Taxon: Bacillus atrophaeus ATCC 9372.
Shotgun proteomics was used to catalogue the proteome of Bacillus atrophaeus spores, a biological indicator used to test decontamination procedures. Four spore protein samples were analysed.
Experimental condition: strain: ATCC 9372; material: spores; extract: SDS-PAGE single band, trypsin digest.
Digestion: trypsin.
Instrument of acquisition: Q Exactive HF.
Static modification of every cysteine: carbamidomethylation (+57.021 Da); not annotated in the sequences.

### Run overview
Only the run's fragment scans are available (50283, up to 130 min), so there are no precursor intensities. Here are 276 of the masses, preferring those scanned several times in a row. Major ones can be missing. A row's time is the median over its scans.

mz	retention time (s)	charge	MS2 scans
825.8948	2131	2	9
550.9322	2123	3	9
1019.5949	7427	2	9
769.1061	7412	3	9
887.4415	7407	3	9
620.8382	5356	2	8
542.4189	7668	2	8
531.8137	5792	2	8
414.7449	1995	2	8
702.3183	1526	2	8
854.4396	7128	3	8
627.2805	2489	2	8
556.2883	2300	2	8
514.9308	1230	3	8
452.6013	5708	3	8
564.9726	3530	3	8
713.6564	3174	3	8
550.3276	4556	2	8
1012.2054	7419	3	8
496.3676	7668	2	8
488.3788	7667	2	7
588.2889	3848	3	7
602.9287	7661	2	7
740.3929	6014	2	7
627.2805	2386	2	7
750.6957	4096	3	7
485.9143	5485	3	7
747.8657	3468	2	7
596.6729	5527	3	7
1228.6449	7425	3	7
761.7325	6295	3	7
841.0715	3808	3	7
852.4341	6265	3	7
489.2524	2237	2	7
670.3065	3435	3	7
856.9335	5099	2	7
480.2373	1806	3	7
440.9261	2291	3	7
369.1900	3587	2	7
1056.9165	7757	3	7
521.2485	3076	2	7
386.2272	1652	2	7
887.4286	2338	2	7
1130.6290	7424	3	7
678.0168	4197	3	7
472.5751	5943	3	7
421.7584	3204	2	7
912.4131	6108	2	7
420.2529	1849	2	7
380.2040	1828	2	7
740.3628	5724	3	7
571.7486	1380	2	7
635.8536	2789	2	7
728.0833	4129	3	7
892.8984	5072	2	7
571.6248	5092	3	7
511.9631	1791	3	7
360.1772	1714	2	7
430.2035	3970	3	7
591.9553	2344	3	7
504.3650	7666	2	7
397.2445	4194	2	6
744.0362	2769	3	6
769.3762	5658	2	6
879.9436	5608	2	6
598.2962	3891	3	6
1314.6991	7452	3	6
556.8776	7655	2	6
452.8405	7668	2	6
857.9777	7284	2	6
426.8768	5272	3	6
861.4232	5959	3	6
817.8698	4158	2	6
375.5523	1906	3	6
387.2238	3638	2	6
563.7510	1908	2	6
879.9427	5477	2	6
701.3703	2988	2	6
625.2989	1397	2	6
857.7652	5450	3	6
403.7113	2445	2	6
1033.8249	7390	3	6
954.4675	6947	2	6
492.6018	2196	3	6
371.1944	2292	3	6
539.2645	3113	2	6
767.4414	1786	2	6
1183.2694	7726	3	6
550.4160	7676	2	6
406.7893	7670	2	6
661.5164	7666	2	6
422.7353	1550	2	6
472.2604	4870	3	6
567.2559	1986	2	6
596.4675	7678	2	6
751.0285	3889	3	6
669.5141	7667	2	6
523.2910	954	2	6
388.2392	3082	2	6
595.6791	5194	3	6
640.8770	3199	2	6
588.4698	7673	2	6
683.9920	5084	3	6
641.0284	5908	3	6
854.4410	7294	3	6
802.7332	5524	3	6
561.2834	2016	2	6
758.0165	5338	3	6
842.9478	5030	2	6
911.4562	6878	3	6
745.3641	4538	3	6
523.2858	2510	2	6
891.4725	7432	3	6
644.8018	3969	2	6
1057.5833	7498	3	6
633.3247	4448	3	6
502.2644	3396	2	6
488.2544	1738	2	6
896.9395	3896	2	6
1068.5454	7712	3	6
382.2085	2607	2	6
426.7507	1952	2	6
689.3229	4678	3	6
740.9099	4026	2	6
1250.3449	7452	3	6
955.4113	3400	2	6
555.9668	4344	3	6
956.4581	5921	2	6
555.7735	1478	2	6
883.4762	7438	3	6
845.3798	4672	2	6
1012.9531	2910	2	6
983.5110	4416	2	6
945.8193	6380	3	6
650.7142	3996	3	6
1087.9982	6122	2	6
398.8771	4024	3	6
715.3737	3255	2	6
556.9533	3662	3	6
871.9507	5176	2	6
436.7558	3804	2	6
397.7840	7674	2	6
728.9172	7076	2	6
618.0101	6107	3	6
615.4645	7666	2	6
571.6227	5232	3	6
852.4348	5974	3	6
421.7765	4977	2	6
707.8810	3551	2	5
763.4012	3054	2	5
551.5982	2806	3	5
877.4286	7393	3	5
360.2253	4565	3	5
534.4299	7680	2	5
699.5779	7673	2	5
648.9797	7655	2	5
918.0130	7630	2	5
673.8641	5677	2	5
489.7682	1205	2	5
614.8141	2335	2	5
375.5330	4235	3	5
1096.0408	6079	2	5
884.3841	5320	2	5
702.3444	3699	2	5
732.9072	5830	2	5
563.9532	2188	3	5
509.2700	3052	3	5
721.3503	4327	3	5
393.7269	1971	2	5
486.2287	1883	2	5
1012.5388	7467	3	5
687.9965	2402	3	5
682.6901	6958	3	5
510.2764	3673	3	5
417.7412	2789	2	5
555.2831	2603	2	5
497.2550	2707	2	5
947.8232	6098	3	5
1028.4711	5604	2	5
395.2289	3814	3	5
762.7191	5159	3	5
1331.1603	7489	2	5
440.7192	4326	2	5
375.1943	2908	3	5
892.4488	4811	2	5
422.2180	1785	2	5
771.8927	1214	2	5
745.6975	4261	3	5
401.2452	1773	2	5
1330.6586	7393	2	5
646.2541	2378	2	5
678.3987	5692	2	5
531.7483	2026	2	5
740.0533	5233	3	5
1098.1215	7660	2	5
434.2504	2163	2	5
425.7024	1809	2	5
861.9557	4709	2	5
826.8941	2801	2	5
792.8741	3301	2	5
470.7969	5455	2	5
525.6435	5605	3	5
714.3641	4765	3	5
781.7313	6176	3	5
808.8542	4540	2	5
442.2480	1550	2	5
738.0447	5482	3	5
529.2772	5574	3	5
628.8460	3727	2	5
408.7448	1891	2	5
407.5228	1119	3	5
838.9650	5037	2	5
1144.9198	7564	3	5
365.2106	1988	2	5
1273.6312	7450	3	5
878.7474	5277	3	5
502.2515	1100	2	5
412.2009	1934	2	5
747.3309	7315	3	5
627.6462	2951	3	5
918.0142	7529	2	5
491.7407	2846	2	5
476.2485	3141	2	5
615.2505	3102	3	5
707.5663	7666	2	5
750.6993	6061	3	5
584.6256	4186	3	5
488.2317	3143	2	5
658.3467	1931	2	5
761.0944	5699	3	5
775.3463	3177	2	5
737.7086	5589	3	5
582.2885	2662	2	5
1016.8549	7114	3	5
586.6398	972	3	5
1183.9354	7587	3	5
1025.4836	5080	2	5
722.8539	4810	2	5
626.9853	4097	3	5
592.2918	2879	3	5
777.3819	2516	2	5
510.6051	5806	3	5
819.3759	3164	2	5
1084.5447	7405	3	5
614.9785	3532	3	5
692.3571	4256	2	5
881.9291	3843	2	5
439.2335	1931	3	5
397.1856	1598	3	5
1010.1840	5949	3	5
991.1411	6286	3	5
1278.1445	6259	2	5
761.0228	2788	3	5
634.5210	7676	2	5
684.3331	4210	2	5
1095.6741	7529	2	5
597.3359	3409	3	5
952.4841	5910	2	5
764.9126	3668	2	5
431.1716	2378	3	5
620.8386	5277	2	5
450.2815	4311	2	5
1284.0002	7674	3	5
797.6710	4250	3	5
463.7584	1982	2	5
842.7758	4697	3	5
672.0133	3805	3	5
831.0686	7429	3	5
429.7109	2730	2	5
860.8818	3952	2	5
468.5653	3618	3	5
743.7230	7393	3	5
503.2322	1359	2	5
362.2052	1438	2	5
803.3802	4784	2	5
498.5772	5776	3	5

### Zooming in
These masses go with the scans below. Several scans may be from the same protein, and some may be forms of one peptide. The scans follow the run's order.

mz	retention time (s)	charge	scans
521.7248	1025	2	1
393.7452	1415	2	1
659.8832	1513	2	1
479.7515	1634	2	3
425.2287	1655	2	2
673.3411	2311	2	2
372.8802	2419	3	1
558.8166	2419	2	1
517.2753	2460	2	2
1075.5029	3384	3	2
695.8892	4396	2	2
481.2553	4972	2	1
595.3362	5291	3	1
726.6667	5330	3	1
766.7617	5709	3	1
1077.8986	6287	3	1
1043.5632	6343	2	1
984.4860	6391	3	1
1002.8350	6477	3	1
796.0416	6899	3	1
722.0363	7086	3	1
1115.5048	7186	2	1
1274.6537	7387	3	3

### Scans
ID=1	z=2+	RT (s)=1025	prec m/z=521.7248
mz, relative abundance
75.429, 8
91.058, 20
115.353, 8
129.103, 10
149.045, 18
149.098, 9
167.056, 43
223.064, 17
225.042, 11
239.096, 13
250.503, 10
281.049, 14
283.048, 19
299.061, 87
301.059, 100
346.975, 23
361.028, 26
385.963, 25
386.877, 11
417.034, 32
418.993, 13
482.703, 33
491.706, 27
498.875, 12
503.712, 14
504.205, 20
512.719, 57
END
Matched peaks: nothing assigned
ID: no reliable match

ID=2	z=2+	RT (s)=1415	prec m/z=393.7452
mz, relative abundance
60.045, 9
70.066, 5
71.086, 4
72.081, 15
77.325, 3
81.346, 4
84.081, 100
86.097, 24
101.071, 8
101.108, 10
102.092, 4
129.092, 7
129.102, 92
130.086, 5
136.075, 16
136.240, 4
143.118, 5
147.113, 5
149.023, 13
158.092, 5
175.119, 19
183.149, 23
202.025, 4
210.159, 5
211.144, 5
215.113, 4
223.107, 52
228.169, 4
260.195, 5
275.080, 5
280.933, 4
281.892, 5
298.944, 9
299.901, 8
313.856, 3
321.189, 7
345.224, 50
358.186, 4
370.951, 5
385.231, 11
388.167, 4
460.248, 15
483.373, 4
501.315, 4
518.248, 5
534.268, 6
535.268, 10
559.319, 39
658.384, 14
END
Matched peaks: 175.119: y1 +R; 345.224: y3 +IG; 460.248: y4 +D; 559.319: y5 +V; 658.384: y6 +V; 228.169: b2 +KV; 158.092: y1-NH3; 215.113: y2-NH3; 321.189: y6-NH3^2+; 210.159: b2-H2O; 211.144: b2-NH3; 101.108: a1; 385.231: precursor-NH3^2+; 72.081: imm. V; 84.081: imm. K-NH3; 86.097: imm. L/I
ID: KVVDIGR 0.99

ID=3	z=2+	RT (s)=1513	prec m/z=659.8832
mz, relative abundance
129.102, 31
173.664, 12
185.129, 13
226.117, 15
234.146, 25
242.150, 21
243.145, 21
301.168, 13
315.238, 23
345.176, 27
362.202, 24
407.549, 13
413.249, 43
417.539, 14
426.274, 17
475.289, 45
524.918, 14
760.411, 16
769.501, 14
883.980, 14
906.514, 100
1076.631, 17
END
Matched peaks: 906.514: y8; 1076.631: y10 +GI; 243.145: b2 +NK; 413.249: b4 +GI; 129.102: y1-H2O; 226.117: b2-NH3
ID: NKGIPHQVLNAK 0.60; else none of these 0.40

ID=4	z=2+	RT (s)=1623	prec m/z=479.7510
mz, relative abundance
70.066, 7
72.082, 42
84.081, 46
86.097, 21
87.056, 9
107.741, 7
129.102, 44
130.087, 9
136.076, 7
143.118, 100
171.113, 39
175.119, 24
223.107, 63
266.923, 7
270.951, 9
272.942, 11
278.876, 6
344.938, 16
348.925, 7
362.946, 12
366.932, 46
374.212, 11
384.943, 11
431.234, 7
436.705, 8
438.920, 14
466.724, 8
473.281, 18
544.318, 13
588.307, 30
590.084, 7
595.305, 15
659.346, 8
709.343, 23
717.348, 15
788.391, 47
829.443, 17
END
Matched peaks: 175.119: y1 +R; 374.212: y3 +AQ; 473.281: y4 +V; 588.307: y5 +D; 717.348: y6 +E; 788.391: y7 +A; 171.113: b2 +AV; 143.118: a2; 72.082: imm. V
ID: AVAEDVAQR 0.99

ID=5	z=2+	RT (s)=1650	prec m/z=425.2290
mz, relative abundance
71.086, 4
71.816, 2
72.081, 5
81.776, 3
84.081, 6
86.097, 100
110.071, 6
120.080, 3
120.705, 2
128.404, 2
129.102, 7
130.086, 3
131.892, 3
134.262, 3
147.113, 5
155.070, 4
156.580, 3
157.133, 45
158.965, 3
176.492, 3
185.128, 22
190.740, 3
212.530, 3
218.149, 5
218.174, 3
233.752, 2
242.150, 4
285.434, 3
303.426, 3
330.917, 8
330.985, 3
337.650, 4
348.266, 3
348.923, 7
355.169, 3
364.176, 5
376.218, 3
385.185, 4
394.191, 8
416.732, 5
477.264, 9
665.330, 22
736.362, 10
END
Matched peaks: 147.113: y1 +K; 218.149: y2 +A; 376.218: y4 +GT; 477.264: y5 +T; 665.330: y7 +GM; 736.362: y8 +A; 185.128: b2 +LA; 242.150: b3 +G; 129.102: y1-H2O; 130.086: y1-NH3; 157.133: a2; 84.081: imm. K-NH3; 86.097: imm. L/I
ID: LAGMTGTAK 0.99

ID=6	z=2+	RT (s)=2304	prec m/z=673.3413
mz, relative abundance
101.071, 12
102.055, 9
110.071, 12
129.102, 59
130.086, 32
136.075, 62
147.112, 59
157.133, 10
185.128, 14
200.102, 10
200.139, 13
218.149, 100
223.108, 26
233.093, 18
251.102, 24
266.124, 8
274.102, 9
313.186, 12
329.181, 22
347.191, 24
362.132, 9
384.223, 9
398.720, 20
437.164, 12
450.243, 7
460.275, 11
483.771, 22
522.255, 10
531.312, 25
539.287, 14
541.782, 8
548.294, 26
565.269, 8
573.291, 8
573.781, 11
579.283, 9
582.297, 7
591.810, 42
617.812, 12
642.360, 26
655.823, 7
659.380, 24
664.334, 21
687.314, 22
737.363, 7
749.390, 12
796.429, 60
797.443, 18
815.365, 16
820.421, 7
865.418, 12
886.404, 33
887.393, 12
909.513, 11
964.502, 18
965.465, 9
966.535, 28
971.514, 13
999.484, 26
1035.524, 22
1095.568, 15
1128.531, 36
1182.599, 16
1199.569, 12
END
Matched peaks: 147.112: y1 +K; 218.149: y2 +A; 347.191: y3 +E; 460.275: y4 +I; 531.312: y5 +A; 796.429: y7 +HQ; 398.720: y7^2+; 909.513: y8 +L; 966.535: y9 +G; 483.771: y9^2+; 1095.568: y10 +E; 548.294: y10^2+; 1182.599: y11 +S; 591.810: y11^2+; 251.102: b2 +YS; 437.164: b4 +EG; 687.314: b6 +LH; 815.365: b7 +Q; 886.404: b8 +A; 999.484: b9 +I; 1128.531: b10 +E; 1199.569: b11 +A; 129.102: y1-H2O; 130.086: y1-NH3; 200.139: y2-H2O; 329.181: y3-H2O; 539.287: y10-H2O^2+; 233.093: b2-H2O; 362.132: b3-H2O; 223.108: a2; 664.334: precursor-H2O^2+; 157.133: internal AI-CO; 185.128: internal AI; 200.102: internal QA; 266.124: internal HQ; 274.102: internal SEG; 313.186: internal QAI; 450.243: internal LHQA; 101.071: imm. Q; 102.055: imm. E; 110.071: imm. H; 136.075: imm. Y
ID: YSEGLHQAIEAK 0.99

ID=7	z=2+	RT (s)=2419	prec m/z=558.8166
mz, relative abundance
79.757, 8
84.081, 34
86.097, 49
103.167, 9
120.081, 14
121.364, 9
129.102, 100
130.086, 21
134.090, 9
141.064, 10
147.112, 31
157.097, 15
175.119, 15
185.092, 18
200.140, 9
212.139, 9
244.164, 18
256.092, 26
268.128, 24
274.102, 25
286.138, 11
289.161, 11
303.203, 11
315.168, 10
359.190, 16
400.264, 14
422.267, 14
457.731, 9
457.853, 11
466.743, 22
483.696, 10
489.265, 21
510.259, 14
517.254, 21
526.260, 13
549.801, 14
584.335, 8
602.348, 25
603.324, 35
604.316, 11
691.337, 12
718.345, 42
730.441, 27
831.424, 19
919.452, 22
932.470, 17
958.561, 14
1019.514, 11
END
Matched peaks: 147.112: y1 +K; 303.203: y3 +GV; 489.265: y5 +GE; 602.348: y6 +L; 730.441: y7 +K; 422.267: y8^2+ +I; 958.561: y9 +D; 274.102: b3 +GTD; 129.102: y1-H2O; 130.086: y1-NH3; 584.335: y6-H2O; 141.064: b2-H2O; 256.092: b3-H2O; 268.128: internal EGV-H2O; 286.138: internal EGV; 84.081: imm. K-NH3; 86.097: imm. L/I
ID: GTDIKLGEGVK 0.99

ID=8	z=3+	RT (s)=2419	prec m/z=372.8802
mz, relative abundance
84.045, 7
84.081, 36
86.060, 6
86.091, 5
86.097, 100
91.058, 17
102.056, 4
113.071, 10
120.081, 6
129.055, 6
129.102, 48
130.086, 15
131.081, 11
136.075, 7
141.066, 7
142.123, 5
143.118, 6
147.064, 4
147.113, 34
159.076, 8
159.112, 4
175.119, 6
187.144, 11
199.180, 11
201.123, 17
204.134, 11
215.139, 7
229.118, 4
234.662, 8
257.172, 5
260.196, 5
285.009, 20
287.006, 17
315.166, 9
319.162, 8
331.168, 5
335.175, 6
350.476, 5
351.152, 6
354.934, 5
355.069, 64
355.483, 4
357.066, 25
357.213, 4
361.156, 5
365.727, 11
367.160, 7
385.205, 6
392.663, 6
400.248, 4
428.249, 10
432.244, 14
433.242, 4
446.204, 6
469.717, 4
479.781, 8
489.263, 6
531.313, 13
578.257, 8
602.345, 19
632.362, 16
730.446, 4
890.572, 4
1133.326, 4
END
The same neutral mass as scan 7, at another charge and at about the same time. The peaks in common include that scan's y1, y5, y6 and y7.
Matched peaks: 147.113: y1 +K; 432.244: y4 +EGV; 489.263: y5 +G; 602.345: y6 +L; 730.446: y7 +K; 365.727: y7^2+; 479.781: y9^2+ +DI; 159.076: b2 +GT; 129.102: y1-H2O; 130.086: y1-NH3; 357.213: y7-NH3^2+; 141.066: b2-H2O; 131.081: a2; 428.249: internal KLGE; 84.045: imm. E-H2O; 84.081: imm. K-NH3; 86.097: imm. L/I; 102.056: imm. E
ID: GTDIKLGEGVK 0.99

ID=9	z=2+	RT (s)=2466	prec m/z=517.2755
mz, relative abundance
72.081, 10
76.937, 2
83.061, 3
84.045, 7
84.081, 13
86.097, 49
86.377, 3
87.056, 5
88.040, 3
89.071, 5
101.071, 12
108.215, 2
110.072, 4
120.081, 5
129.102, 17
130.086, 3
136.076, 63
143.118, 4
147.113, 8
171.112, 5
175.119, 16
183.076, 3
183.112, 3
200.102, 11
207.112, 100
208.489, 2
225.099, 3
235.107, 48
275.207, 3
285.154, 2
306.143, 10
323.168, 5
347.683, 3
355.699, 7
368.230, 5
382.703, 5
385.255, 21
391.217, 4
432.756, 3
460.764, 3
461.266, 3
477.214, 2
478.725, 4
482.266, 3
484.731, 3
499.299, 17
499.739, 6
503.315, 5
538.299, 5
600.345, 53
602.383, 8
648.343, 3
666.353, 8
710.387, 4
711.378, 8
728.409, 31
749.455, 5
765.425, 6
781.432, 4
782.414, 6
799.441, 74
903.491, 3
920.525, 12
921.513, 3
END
Matched peaks: 175.119: y1 +R; 385.255: y3 +PL; 499.299: y4 +N; 600.345: y5 +T; 728.409: y6 +Q; 799.441: y7 +A; 235.107: b2 +AY; 306.143: b3 +A; 368.230: y3-NH3; 710.387: y6-H2O; 711.378: y6-NH3; 355.699: y6-H2O^2+; 781.432: y7-H2O; 782.414: y7-NH3; 391.217: y7-H2O^2+; 207.112: a2; 200.102: internal AQ; 84.045: imm. Q-NH3; 86.097: imm. L/I; 87.056: imm. N; 101.071: imm. Q; 136.076: imm. Y
ID: AYAQTNPLR 0.99

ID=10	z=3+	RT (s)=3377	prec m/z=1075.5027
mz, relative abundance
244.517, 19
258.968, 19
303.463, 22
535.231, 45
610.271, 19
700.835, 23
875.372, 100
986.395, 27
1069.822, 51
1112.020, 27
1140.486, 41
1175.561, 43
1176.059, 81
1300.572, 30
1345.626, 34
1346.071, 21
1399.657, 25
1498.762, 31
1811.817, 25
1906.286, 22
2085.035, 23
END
Matched peaks: 535.231: y5; 875.372: y8 +PQD; 1140.486: y10 +HQ; 1300.572: b11; 1399.657: b12 +V; 2085.035: b19; 1175.561: b21^2+ +HQ; 1345.626: b24^2+ +PQD; 986.395: y9-NH3; 1069.822: precursor-NH3^3+; 1176.059: b21^2+ iso1
ID: AEIESNLEREEVVQGQTTAHQPQDGDESK 0.60; else none of these 0.40

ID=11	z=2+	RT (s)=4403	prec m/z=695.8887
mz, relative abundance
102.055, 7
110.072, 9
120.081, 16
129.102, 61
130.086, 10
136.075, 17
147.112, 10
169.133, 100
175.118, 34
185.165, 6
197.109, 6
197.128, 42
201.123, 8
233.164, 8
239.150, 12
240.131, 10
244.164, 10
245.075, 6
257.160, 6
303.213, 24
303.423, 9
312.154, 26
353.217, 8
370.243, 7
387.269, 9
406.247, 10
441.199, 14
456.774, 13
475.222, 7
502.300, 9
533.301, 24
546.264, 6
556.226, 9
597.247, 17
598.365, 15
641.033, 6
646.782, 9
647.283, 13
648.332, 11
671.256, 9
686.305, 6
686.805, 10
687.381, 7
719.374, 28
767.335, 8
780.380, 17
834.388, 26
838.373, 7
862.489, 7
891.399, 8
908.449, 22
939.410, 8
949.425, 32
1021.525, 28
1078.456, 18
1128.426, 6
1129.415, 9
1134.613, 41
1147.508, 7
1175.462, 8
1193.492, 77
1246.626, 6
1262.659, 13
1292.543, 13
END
Matched peaks: 175.118: y1 +R; 387.269: y3 +VL; 502.300: y4 +D; 780.380: y6 +YD; 908.449: y7 +Q; 1021.525: y8 +L; 1134.613: y9 +L; 1262.659: y10 +Q; 257.160: b2 +KQ; 370.243: b3 +L; 239.150: b2-H2O; 240.131: b2-NH3; 353.217: b3-NH3; 687.381: precursor-NH3^2+; 136.075: imm. Y
ID: KQLLQYDDVLR 0.99

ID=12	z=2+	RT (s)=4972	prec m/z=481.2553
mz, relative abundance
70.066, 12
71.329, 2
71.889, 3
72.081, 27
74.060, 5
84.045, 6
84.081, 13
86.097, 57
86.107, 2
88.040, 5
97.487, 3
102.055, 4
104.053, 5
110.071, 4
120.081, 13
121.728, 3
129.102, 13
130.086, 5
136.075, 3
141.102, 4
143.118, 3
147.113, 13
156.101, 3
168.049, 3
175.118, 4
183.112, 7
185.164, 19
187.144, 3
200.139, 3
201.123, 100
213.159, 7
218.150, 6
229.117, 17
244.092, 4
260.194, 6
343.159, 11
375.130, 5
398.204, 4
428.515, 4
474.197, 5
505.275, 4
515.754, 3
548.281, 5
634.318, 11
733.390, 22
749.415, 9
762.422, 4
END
Matched peaks: 147.113: y1 +K; 260.194: y2 +I; 505.275: y4 +NM; 634.318: y5 +E; 733.390: y6 +V; 229.117: b2 +DI; 129.102: y1-H2O; 130.086: y1-NH3; 88.040: a1; 201.123: a2; 185.164: internal IV-CO; 213.159: internal IV; 244.092: internal EN; 343.159: internal VEN; 375.130: internal ENM; 474.197: internal VENM; 72.081: imm. V; 84.045: imm. E-H2O; 84.081: imm. K-NH3; 86.097: imm. L/I; 102.055: imm. E; 104.053: imm. M
ID: DIVENMIK 0.99

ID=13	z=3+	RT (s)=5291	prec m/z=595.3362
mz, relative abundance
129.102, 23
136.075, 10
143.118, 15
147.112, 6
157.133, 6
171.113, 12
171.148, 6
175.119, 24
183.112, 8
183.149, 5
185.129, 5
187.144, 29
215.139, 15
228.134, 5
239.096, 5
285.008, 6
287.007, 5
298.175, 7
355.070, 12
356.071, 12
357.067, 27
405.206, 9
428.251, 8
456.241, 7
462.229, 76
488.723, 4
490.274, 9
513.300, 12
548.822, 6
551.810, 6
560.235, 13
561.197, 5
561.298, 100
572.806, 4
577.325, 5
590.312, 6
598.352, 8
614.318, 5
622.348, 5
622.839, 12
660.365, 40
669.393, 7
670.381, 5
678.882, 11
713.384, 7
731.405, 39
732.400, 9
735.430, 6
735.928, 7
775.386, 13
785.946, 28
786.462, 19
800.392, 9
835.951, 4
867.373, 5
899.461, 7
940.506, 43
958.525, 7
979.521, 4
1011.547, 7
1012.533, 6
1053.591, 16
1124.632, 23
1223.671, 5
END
Matched peaks: 175.119: y1 +R; 405.206: y3 +TE; 462.229: y4 +G; 561.298: y5 +V; 660.365: y6 +V; 731.405: y7 +A; 958.525: y10 +GGL; 835.951: y17^2+; 171.113: b2 +LG; 456.241: b5 +EGV; 713.384: b7 +KE; 940.506: b10 +LGG; 1053.591: b11 +L; 1124.632: b12 +A; 732.400: b16-NH3^2+; 143.118: a2; 428.251: a5; 157.133: internal LA-CO; 185.129: internal LA; 228.134: internal LGG
ID: LGEGVKELGGLAVVGTER 0.99

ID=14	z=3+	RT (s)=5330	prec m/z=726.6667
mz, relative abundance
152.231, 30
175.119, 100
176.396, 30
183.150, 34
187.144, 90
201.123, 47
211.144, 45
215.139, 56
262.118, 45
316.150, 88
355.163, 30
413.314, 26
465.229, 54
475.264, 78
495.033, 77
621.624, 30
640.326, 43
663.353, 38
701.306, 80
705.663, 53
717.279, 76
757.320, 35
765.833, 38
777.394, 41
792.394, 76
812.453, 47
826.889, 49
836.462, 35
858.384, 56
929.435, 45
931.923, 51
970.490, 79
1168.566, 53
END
Matched peaks: 175.119: y1 +R; 663.353: y5; 792.394: y6 +E; 929.435: y7 +H; 465.229: y7^2+; 701.306: y11^2+; 765.833: y12^2+ +E; 858.384: y14^2+ +GK; 931.923: y15^2+ +F; 316.150: b3 +SDI; 757.320: y12-NH3^2+
ID: SDIFGKEPDEMHELIM[+15.9949]DR 0.90

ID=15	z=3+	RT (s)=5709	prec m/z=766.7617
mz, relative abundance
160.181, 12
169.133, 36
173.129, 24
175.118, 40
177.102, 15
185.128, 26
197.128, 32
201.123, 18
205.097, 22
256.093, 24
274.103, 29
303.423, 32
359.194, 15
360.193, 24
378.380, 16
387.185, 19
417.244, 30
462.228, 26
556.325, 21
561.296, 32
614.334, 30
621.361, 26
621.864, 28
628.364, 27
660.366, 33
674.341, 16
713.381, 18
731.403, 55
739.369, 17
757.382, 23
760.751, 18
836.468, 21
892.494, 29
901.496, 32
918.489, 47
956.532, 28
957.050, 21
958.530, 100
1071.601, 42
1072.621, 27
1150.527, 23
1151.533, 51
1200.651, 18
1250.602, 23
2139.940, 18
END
Compared with scan 13, this peptide measures about 514.28 Da heavier. The peaks in common include scan 13's y1, y4, y5, y6, y7 and y10.
Matched peaks: 175.118: y1 +R; 462.228: y4 +GTE; 561.296: y5 +V; 660.366: y6 +V; 731.403: y7 +A; 901.496: y9 +GL; 958.530: y10 +G; 1071.601: y11 +L; 1200.651: y12 +E; 892.494: y18^2+; 956.532: y19^2+ +K; 274.103: b3 +GTD; 387.185: b4 +I; 628.364: b6 +KL; 614.334: b12^2+; 713.381: y7-H2O; 256.093: b3-H2O; 760.751: precursor-H2O^3+; 185.128: internal LA
ID: GTDIKLGEGVKELGGLAVVGTER 0.99

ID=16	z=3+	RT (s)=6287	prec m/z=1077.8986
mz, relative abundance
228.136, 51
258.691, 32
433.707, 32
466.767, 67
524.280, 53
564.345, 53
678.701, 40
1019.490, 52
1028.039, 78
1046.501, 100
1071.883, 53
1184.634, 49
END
Matched peaks: 564.345: y4; 466.767: y7^2+ +RPD; 524.280: y8^2+ +D; 1028.039: y17^2+; 1184.634: y20^2+ +VTI; 228.136: b2 +NI; 1046.501: b9-NH3; 1071.883: precursor-NH3^3+
ID: NIYNMQVVTIPTN[+0.9840]QPVVRDDRPDLIYR as its M+1 isotope 0.35; else NIYNMQVVTIPTNQPVVRDDRPDLIYR as its M+2 isotope 0.10; else NIYNMQVVTIPTNQ[+0.9840]PVVRDDRPDLIYR as its M+1 isotope 0.10; else none of these 0.45
A deamidated peptide is hard to tell from a heavier isotope of the unmodified one.

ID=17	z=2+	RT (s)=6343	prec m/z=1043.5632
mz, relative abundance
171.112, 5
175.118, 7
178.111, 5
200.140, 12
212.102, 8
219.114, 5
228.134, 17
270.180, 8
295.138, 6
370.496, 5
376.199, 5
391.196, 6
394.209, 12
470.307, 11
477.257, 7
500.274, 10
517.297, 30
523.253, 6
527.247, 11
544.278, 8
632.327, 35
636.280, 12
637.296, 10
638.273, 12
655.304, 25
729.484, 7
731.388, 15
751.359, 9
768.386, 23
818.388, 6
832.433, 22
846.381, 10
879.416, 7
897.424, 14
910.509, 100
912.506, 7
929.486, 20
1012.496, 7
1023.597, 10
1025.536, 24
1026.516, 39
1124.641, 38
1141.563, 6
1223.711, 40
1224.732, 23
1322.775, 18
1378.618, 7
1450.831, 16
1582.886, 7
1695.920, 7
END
Matched peaks: 175.118: y1 +R; 470.307: y4 +PVV; 910.509: y8; 1023.597: y9 +I; 1124.641: y10 +T; 1223.711: y11 +V; 1322.775: y12 +V; 1450.831: y13 +Q; 1695.920: y15 +NM; 228.134: b2 +NI; 391.196: b3 +Y; 636.280: b5 +NM; 846.381: b7-NH3; 200.140: a2
ID: NIYNMQVVTIPTNQPVVR 0.99

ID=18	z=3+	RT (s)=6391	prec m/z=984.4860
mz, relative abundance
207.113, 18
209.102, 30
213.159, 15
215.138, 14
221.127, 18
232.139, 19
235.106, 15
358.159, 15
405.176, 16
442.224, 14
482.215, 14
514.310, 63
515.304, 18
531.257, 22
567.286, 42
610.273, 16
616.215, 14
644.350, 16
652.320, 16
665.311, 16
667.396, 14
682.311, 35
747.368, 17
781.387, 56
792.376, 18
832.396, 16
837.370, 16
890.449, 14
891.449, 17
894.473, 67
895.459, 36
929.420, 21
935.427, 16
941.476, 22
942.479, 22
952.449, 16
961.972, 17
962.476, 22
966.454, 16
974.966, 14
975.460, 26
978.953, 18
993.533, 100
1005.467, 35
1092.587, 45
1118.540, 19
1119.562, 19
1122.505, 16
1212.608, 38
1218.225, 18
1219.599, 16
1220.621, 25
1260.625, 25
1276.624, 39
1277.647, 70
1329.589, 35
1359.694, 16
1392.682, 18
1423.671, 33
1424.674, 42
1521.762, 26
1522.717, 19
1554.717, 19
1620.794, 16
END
Matched peaks: 232.139: y2 +GR; 567.286: y5 +SFT; 682.311: y6 +D; 781.387: y7 +V; 993.533: y9 +VI; 209.102: b2 +AH; 482.215: b5 +AAM; 610.273: b6 +Q; 665.311: b12^2+; 929.420: b17^2+; 978.953: b18^2+ +V; 935.427: b9-NH3
ID: AHAAMQKDVDYVVEDGQVVIVDSFTGR as its M+2 isotope 0.99

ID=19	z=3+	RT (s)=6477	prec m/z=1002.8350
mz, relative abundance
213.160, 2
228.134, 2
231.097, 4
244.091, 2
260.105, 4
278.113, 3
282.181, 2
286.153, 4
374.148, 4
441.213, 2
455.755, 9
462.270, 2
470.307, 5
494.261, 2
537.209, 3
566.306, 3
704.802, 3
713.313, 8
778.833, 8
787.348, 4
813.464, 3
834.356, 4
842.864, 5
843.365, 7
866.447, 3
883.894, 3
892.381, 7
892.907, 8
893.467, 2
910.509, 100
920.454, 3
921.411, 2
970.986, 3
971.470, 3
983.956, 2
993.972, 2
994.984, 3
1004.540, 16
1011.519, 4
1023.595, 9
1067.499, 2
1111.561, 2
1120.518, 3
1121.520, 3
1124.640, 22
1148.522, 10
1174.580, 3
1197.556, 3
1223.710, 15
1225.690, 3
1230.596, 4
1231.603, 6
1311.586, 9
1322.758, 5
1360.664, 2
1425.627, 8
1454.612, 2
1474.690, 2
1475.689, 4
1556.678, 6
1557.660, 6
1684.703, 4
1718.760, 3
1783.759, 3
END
Against scan 17, this peptide measures about 920.37 Da heavier. The peaks in common include scan 17's y4, y8, y9, y10, y11 and y12. Shifted by that mass: scan 17's b2 to 1148.522 (b9 here), b3 to 1311.586 (b10 here), b5 to 1556.678 (b12 here).
Matched peaks: 470.307: y4; 813.464: y7 +TNQ; 910.509: y8 +P; 455.755: y8^2+; 1023.595: y9 +I; 1124.640: y10 +T; 1223.710: y11 +V; 1322.758: y12 +V; 231.097: b2 +TE; 1148.522: b9; 1311.586: b10 +Y; 1425.627: b11 +N; 713.313: b11^2+; 1556.678: b12 +M; 778.833: b12^2+; 1684.703: b13 +Q; 842.864: b13^2+; 704.802: b11-NH3^2+; 834.356: b13-NH3^2+; 883.894: b14-NH3^2+; 983.956: b16-NH3^2+; 1120.518: a9; 228.134: internal NI; 260.105: internal MQ; 278.113: internal YN; 374.148: internal NMQ; 537.209: internal YNMQ; 843.365: b13^2+ iso1; 1121.520: a9 iso1
ID: TEEEEFRNIYNMQVVTIPTNQPVVR 0.99

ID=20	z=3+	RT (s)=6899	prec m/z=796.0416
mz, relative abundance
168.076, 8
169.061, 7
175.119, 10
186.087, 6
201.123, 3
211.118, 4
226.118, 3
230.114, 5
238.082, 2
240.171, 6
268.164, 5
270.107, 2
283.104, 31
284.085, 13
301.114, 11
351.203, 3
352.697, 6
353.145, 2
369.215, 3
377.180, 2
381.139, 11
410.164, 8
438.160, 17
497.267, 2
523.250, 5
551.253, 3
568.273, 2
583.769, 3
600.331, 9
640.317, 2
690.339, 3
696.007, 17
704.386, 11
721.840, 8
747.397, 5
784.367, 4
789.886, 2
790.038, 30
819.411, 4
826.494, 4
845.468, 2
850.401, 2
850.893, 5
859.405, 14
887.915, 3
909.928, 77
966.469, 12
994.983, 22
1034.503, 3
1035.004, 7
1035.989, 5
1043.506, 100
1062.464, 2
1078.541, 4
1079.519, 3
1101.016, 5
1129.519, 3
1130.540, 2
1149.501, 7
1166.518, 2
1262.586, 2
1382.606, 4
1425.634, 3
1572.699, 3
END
Matched peaks: 175.119: y1 +R; 704.386: y5; 352.697: y5^2+; 819.411: y6 +D; 1166.518: y9 +SME; 583.769: y9^2+; 721.840: y11^2+ +YL; 859.405: y13^2+ +QF; 909.928: y14^2+ +T; 966.469: y15^2+ +I; 994.983: y16^2+ +G; 1043.506: y17^2+ +P; 696.007: y17^3+; 1101.016: y18^2+ +D; 1129.519: y19^2+ +G; 186.087: b2 +QG; 301.114: b3 +D; 568.273: b6 +PGI; 1062.464: y8-NH3; 1149.501: y9-NH3; 1262.586: y10-NH3; 1425.634: y11-NH3; 1572.699: y12-NH3; 850.401: y13-H2O^2+; 850.893: y13-NH3^2+; 1034.503: y17-H2O^2+; 1035.004: y17-NH3^2+; 168.076: b2-H2O; 169.061: b2-NH3; 283.104: b3-H2O; 284.085: b3-NH3; 381.139: b4-NH3; 438.160: b5-NH3; 790.038: precursor-H2O^3+; 201.123: internal LS; 230.114: internal TQ; 268.164: internal PGI; 270.107: internal GDP; 369.215: internal PGIT; 377.180: internal TQF; 497.267: internal PGITQ
ID: QGDPGITQFYLSMEDELMRR 0.99

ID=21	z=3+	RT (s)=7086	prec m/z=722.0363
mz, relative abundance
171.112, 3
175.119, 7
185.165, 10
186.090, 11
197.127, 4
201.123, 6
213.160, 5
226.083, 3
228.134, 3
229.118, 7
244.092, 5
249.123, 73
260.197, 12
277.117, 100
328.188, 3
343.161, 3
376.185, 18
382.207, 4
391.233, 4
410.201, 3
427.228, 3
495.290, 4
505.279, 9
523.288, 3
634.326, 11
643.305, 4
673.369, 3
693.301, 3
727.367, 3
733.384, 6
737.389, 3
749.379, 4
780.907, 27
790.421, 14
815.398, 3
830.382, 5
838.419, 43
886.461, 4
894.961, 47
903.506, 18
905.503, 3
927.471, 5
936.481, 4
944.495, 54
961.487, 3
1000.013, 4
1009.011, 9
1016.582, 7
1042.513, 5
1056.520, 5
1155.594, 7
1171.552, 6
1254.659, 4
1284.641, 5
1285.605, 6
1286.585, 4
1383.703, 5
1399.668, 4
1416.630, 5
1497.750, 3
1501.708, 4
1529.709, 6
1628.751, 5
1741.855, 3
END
Compared with scan 12, the neutral mass is about 1202.59 Da heavier. Shared peaks include that scan's y2, y4, y5 and y6.
Matched peaks: 260.197: y2 +IK; 391.233: y3 +M; 505.279: y4 +N; 634.326: y5 +E; 733.384: y6 +V; 737.389: y12^2+; 780.907: y13^2+ +S; 838.419: y14^2+ +D; 894.961: y15^2+ +I; 944.495: y16^2+ +V; 1009.011: y17^2+ +E; 277.117: b2 +FE; 376.185: b3 +V; 1000.013: y17-H2O^2+; 249.123: a2; 185.165: internal VI-CO; 201.123: internal EV-CO; 213.160: internal VI; 226.083: internal EN-H2O; 228.134: internal NL; 229.118: internal EV; 244.092: internal EN; 328.188: internal VID; 343.161: internal VEN
ID: FEVIDSENLRDIVENMIK 0.99

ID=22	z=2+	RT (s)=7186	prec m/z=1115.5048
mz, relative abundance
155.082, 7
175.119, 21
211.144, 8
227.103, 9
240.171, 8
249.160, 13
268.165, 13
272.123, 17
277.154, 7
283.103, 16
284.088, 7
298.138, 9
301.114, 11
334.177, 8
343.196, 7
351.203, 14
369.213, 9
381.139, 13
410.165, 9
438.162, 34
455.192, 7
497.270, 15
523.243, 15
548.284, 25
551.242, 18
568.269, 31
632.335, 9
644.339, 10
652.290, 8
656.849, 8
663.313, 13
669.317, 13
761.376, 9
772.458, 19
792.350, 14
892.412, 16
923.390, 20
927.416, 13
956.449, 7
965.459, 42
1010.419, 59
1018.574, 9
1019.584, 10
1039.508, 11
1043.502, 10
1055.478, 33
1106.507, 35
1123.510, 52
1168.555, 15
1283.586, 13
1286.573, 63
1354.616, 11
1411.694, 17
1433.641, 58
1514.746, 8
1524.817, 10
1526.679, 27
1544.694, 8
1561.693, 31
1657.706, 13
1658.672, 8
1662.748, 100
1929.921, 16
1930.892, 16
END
Against scan 20, this peptide measures about 156.11 Da lighter. Shared peaks include scan 20's b3, b6 and y1. Shifted by that mass, divided by the ion's charge: scan 20's y5 to 548.284 (y4 here), y6 to 663.313 (y5 here), y9 to 1010.419 (y8 here), y17^2+ to 965.459 (y16^2+ here).
Matched peaks: 175.119: y1 +R; 548.284: y4 +ELM; 663.313: y5 +D; 792.350: y6 +E; 923.390: y7 +M; 1010.419: y8 +S; 1123.510: y9 +L; 1286.573: y10 +Y; 1433.641: y11 +F; 1561.693: y12 +Q; 1662.748: y13 +T; 1929.921: y16 +PGI; 965.459: y16^2+; 301.114: b3 +QGD; 455.192: b5 +PG; 568.269: b6 +I; 669.317: b7 +T; 1544.694: y12-NH3; 956.449: y16-H2O^2+; 283.103: b3-H2O; 284.088: b3-NH3; 381.139: b4-NH3; 438.162: b5-NH3; 551.242: b6-NH3; 652.290: b7-NH3; 927.416: b9-NH3; 1106.507: precursor-H2O^2+; 155.082: internal PG; 249.160: internal YL-CO; 268.165: internal PGI; 277.154: internal YL; 343.196: internal ITQ; 369.213: internal PGIT; 497.270: internal PGITQ; 644.339: internal PGITQF
ID: QGDPGITQFYLSMEDELMR 0.90

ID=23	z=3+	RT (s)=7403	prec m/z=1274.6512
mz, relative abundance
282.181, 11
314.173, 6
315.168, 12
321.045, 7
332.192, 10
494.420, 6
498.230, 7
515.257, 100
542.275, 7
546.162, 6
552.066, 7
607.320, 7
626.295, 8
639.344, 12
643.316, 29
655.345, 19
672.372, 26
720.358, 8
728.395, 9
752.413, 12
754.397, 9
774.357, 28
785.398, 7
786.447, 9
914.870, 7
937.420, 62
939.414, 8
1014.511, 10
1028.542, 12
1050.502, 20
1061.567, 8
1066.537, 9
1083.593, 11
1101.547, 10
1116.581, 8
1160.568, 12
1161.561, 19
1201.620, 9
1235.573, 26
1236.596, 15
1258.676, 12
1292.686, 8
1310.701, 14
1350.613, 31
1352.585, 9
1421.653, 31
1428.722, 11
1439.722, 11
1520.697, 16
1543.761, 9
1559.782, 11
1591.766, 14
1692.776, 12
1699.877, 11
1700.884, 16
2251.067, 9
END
Matched peaks: nothing assigned
ID: not identified
Seems to contain ions of: INSPLFPNTVAGVIFEPLAFTAVADGQIYMQPNER, 3+, precursor 1273.98. Ions: 315.168: b3; 515.257: y4; 643.316: y5; 672.372: b6; 774.357: y6; 937.420: y7; 1050.502: y8; 1350.613: y11; 1421.653: y12

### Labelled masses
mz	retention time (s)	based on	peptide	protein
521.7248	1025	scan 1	unknown	-
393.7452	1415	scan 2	KVVDIGR	secA
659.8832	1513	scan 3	NKGIPHQVLNAK (uncertain)	secA, if the peptide is right
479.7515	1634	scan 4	AVAEDVAQR	secA
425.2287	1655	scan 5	LAGMTGTAK	secA
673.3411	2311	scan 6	YSEGLHQAIEAK	secA
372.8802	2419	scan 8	GTDIKLGEGVK	secA
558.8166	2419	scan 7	GTDIKLGEGVK	secA
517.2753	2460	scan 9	AYAQTNPLR	secA
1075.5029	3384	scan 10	AEIESNLEREEVVQGQTTAHQPQDGDESK (uncertain)	secA, if the peptide is right
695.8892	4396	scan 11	KQLLQYDDVLR	secA
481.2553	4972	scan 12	DIVENMIK	secA
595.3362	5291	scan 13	LGEGVKELGGLAVVGTER	secA
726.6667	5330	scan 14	SDIFGKEPDEMHELIM[+15.9949]DR	secA
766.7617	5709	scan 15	GTDIKLGEGVKELGGLAVVGTER	secA
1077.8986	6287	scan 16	NIYNMQVVTIPTN[+0.9840]QPVVRDDRPDLIYR as its M+1 isotope (only a guess)	secA, if the peptide is right
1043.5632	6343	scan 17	NIYNMQVVTIPTNQPVVR	secA
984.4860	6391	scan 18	AHAAMQKDVDYVVEDGQVVIVDSFTGR as its M+2 isotope	secA
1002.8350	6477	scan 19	TEEEEFRNIYNMQVVTIPTNQPVVR	secA
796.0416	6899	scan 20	QGDPGITQFYLSMEDELMRR	secA
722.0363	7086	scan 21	FEVIDSENLRDIVENMIK	secA
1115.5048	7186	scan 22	QGDPGITQFYLSMEDELMR	secA
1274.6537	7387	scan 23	unknown	-

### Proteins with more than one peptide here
- Scans 2, 4, 5, 6, 7, 8, 9, 11, 12, 13, 14, 15, 17, 18, 19, 20, 21 and 22: 17 peptides of Protein translocase subunit SecA (secA, A0ABM5M1H7). These scans cover residues 296-322, 329-340, 367-400, 417-425, 490-512, 529-548, 594-604, 615-632, 674-691, 742-750 and 815-821 of its 841 residues. Scans 3, 10 and 16 may belong here too.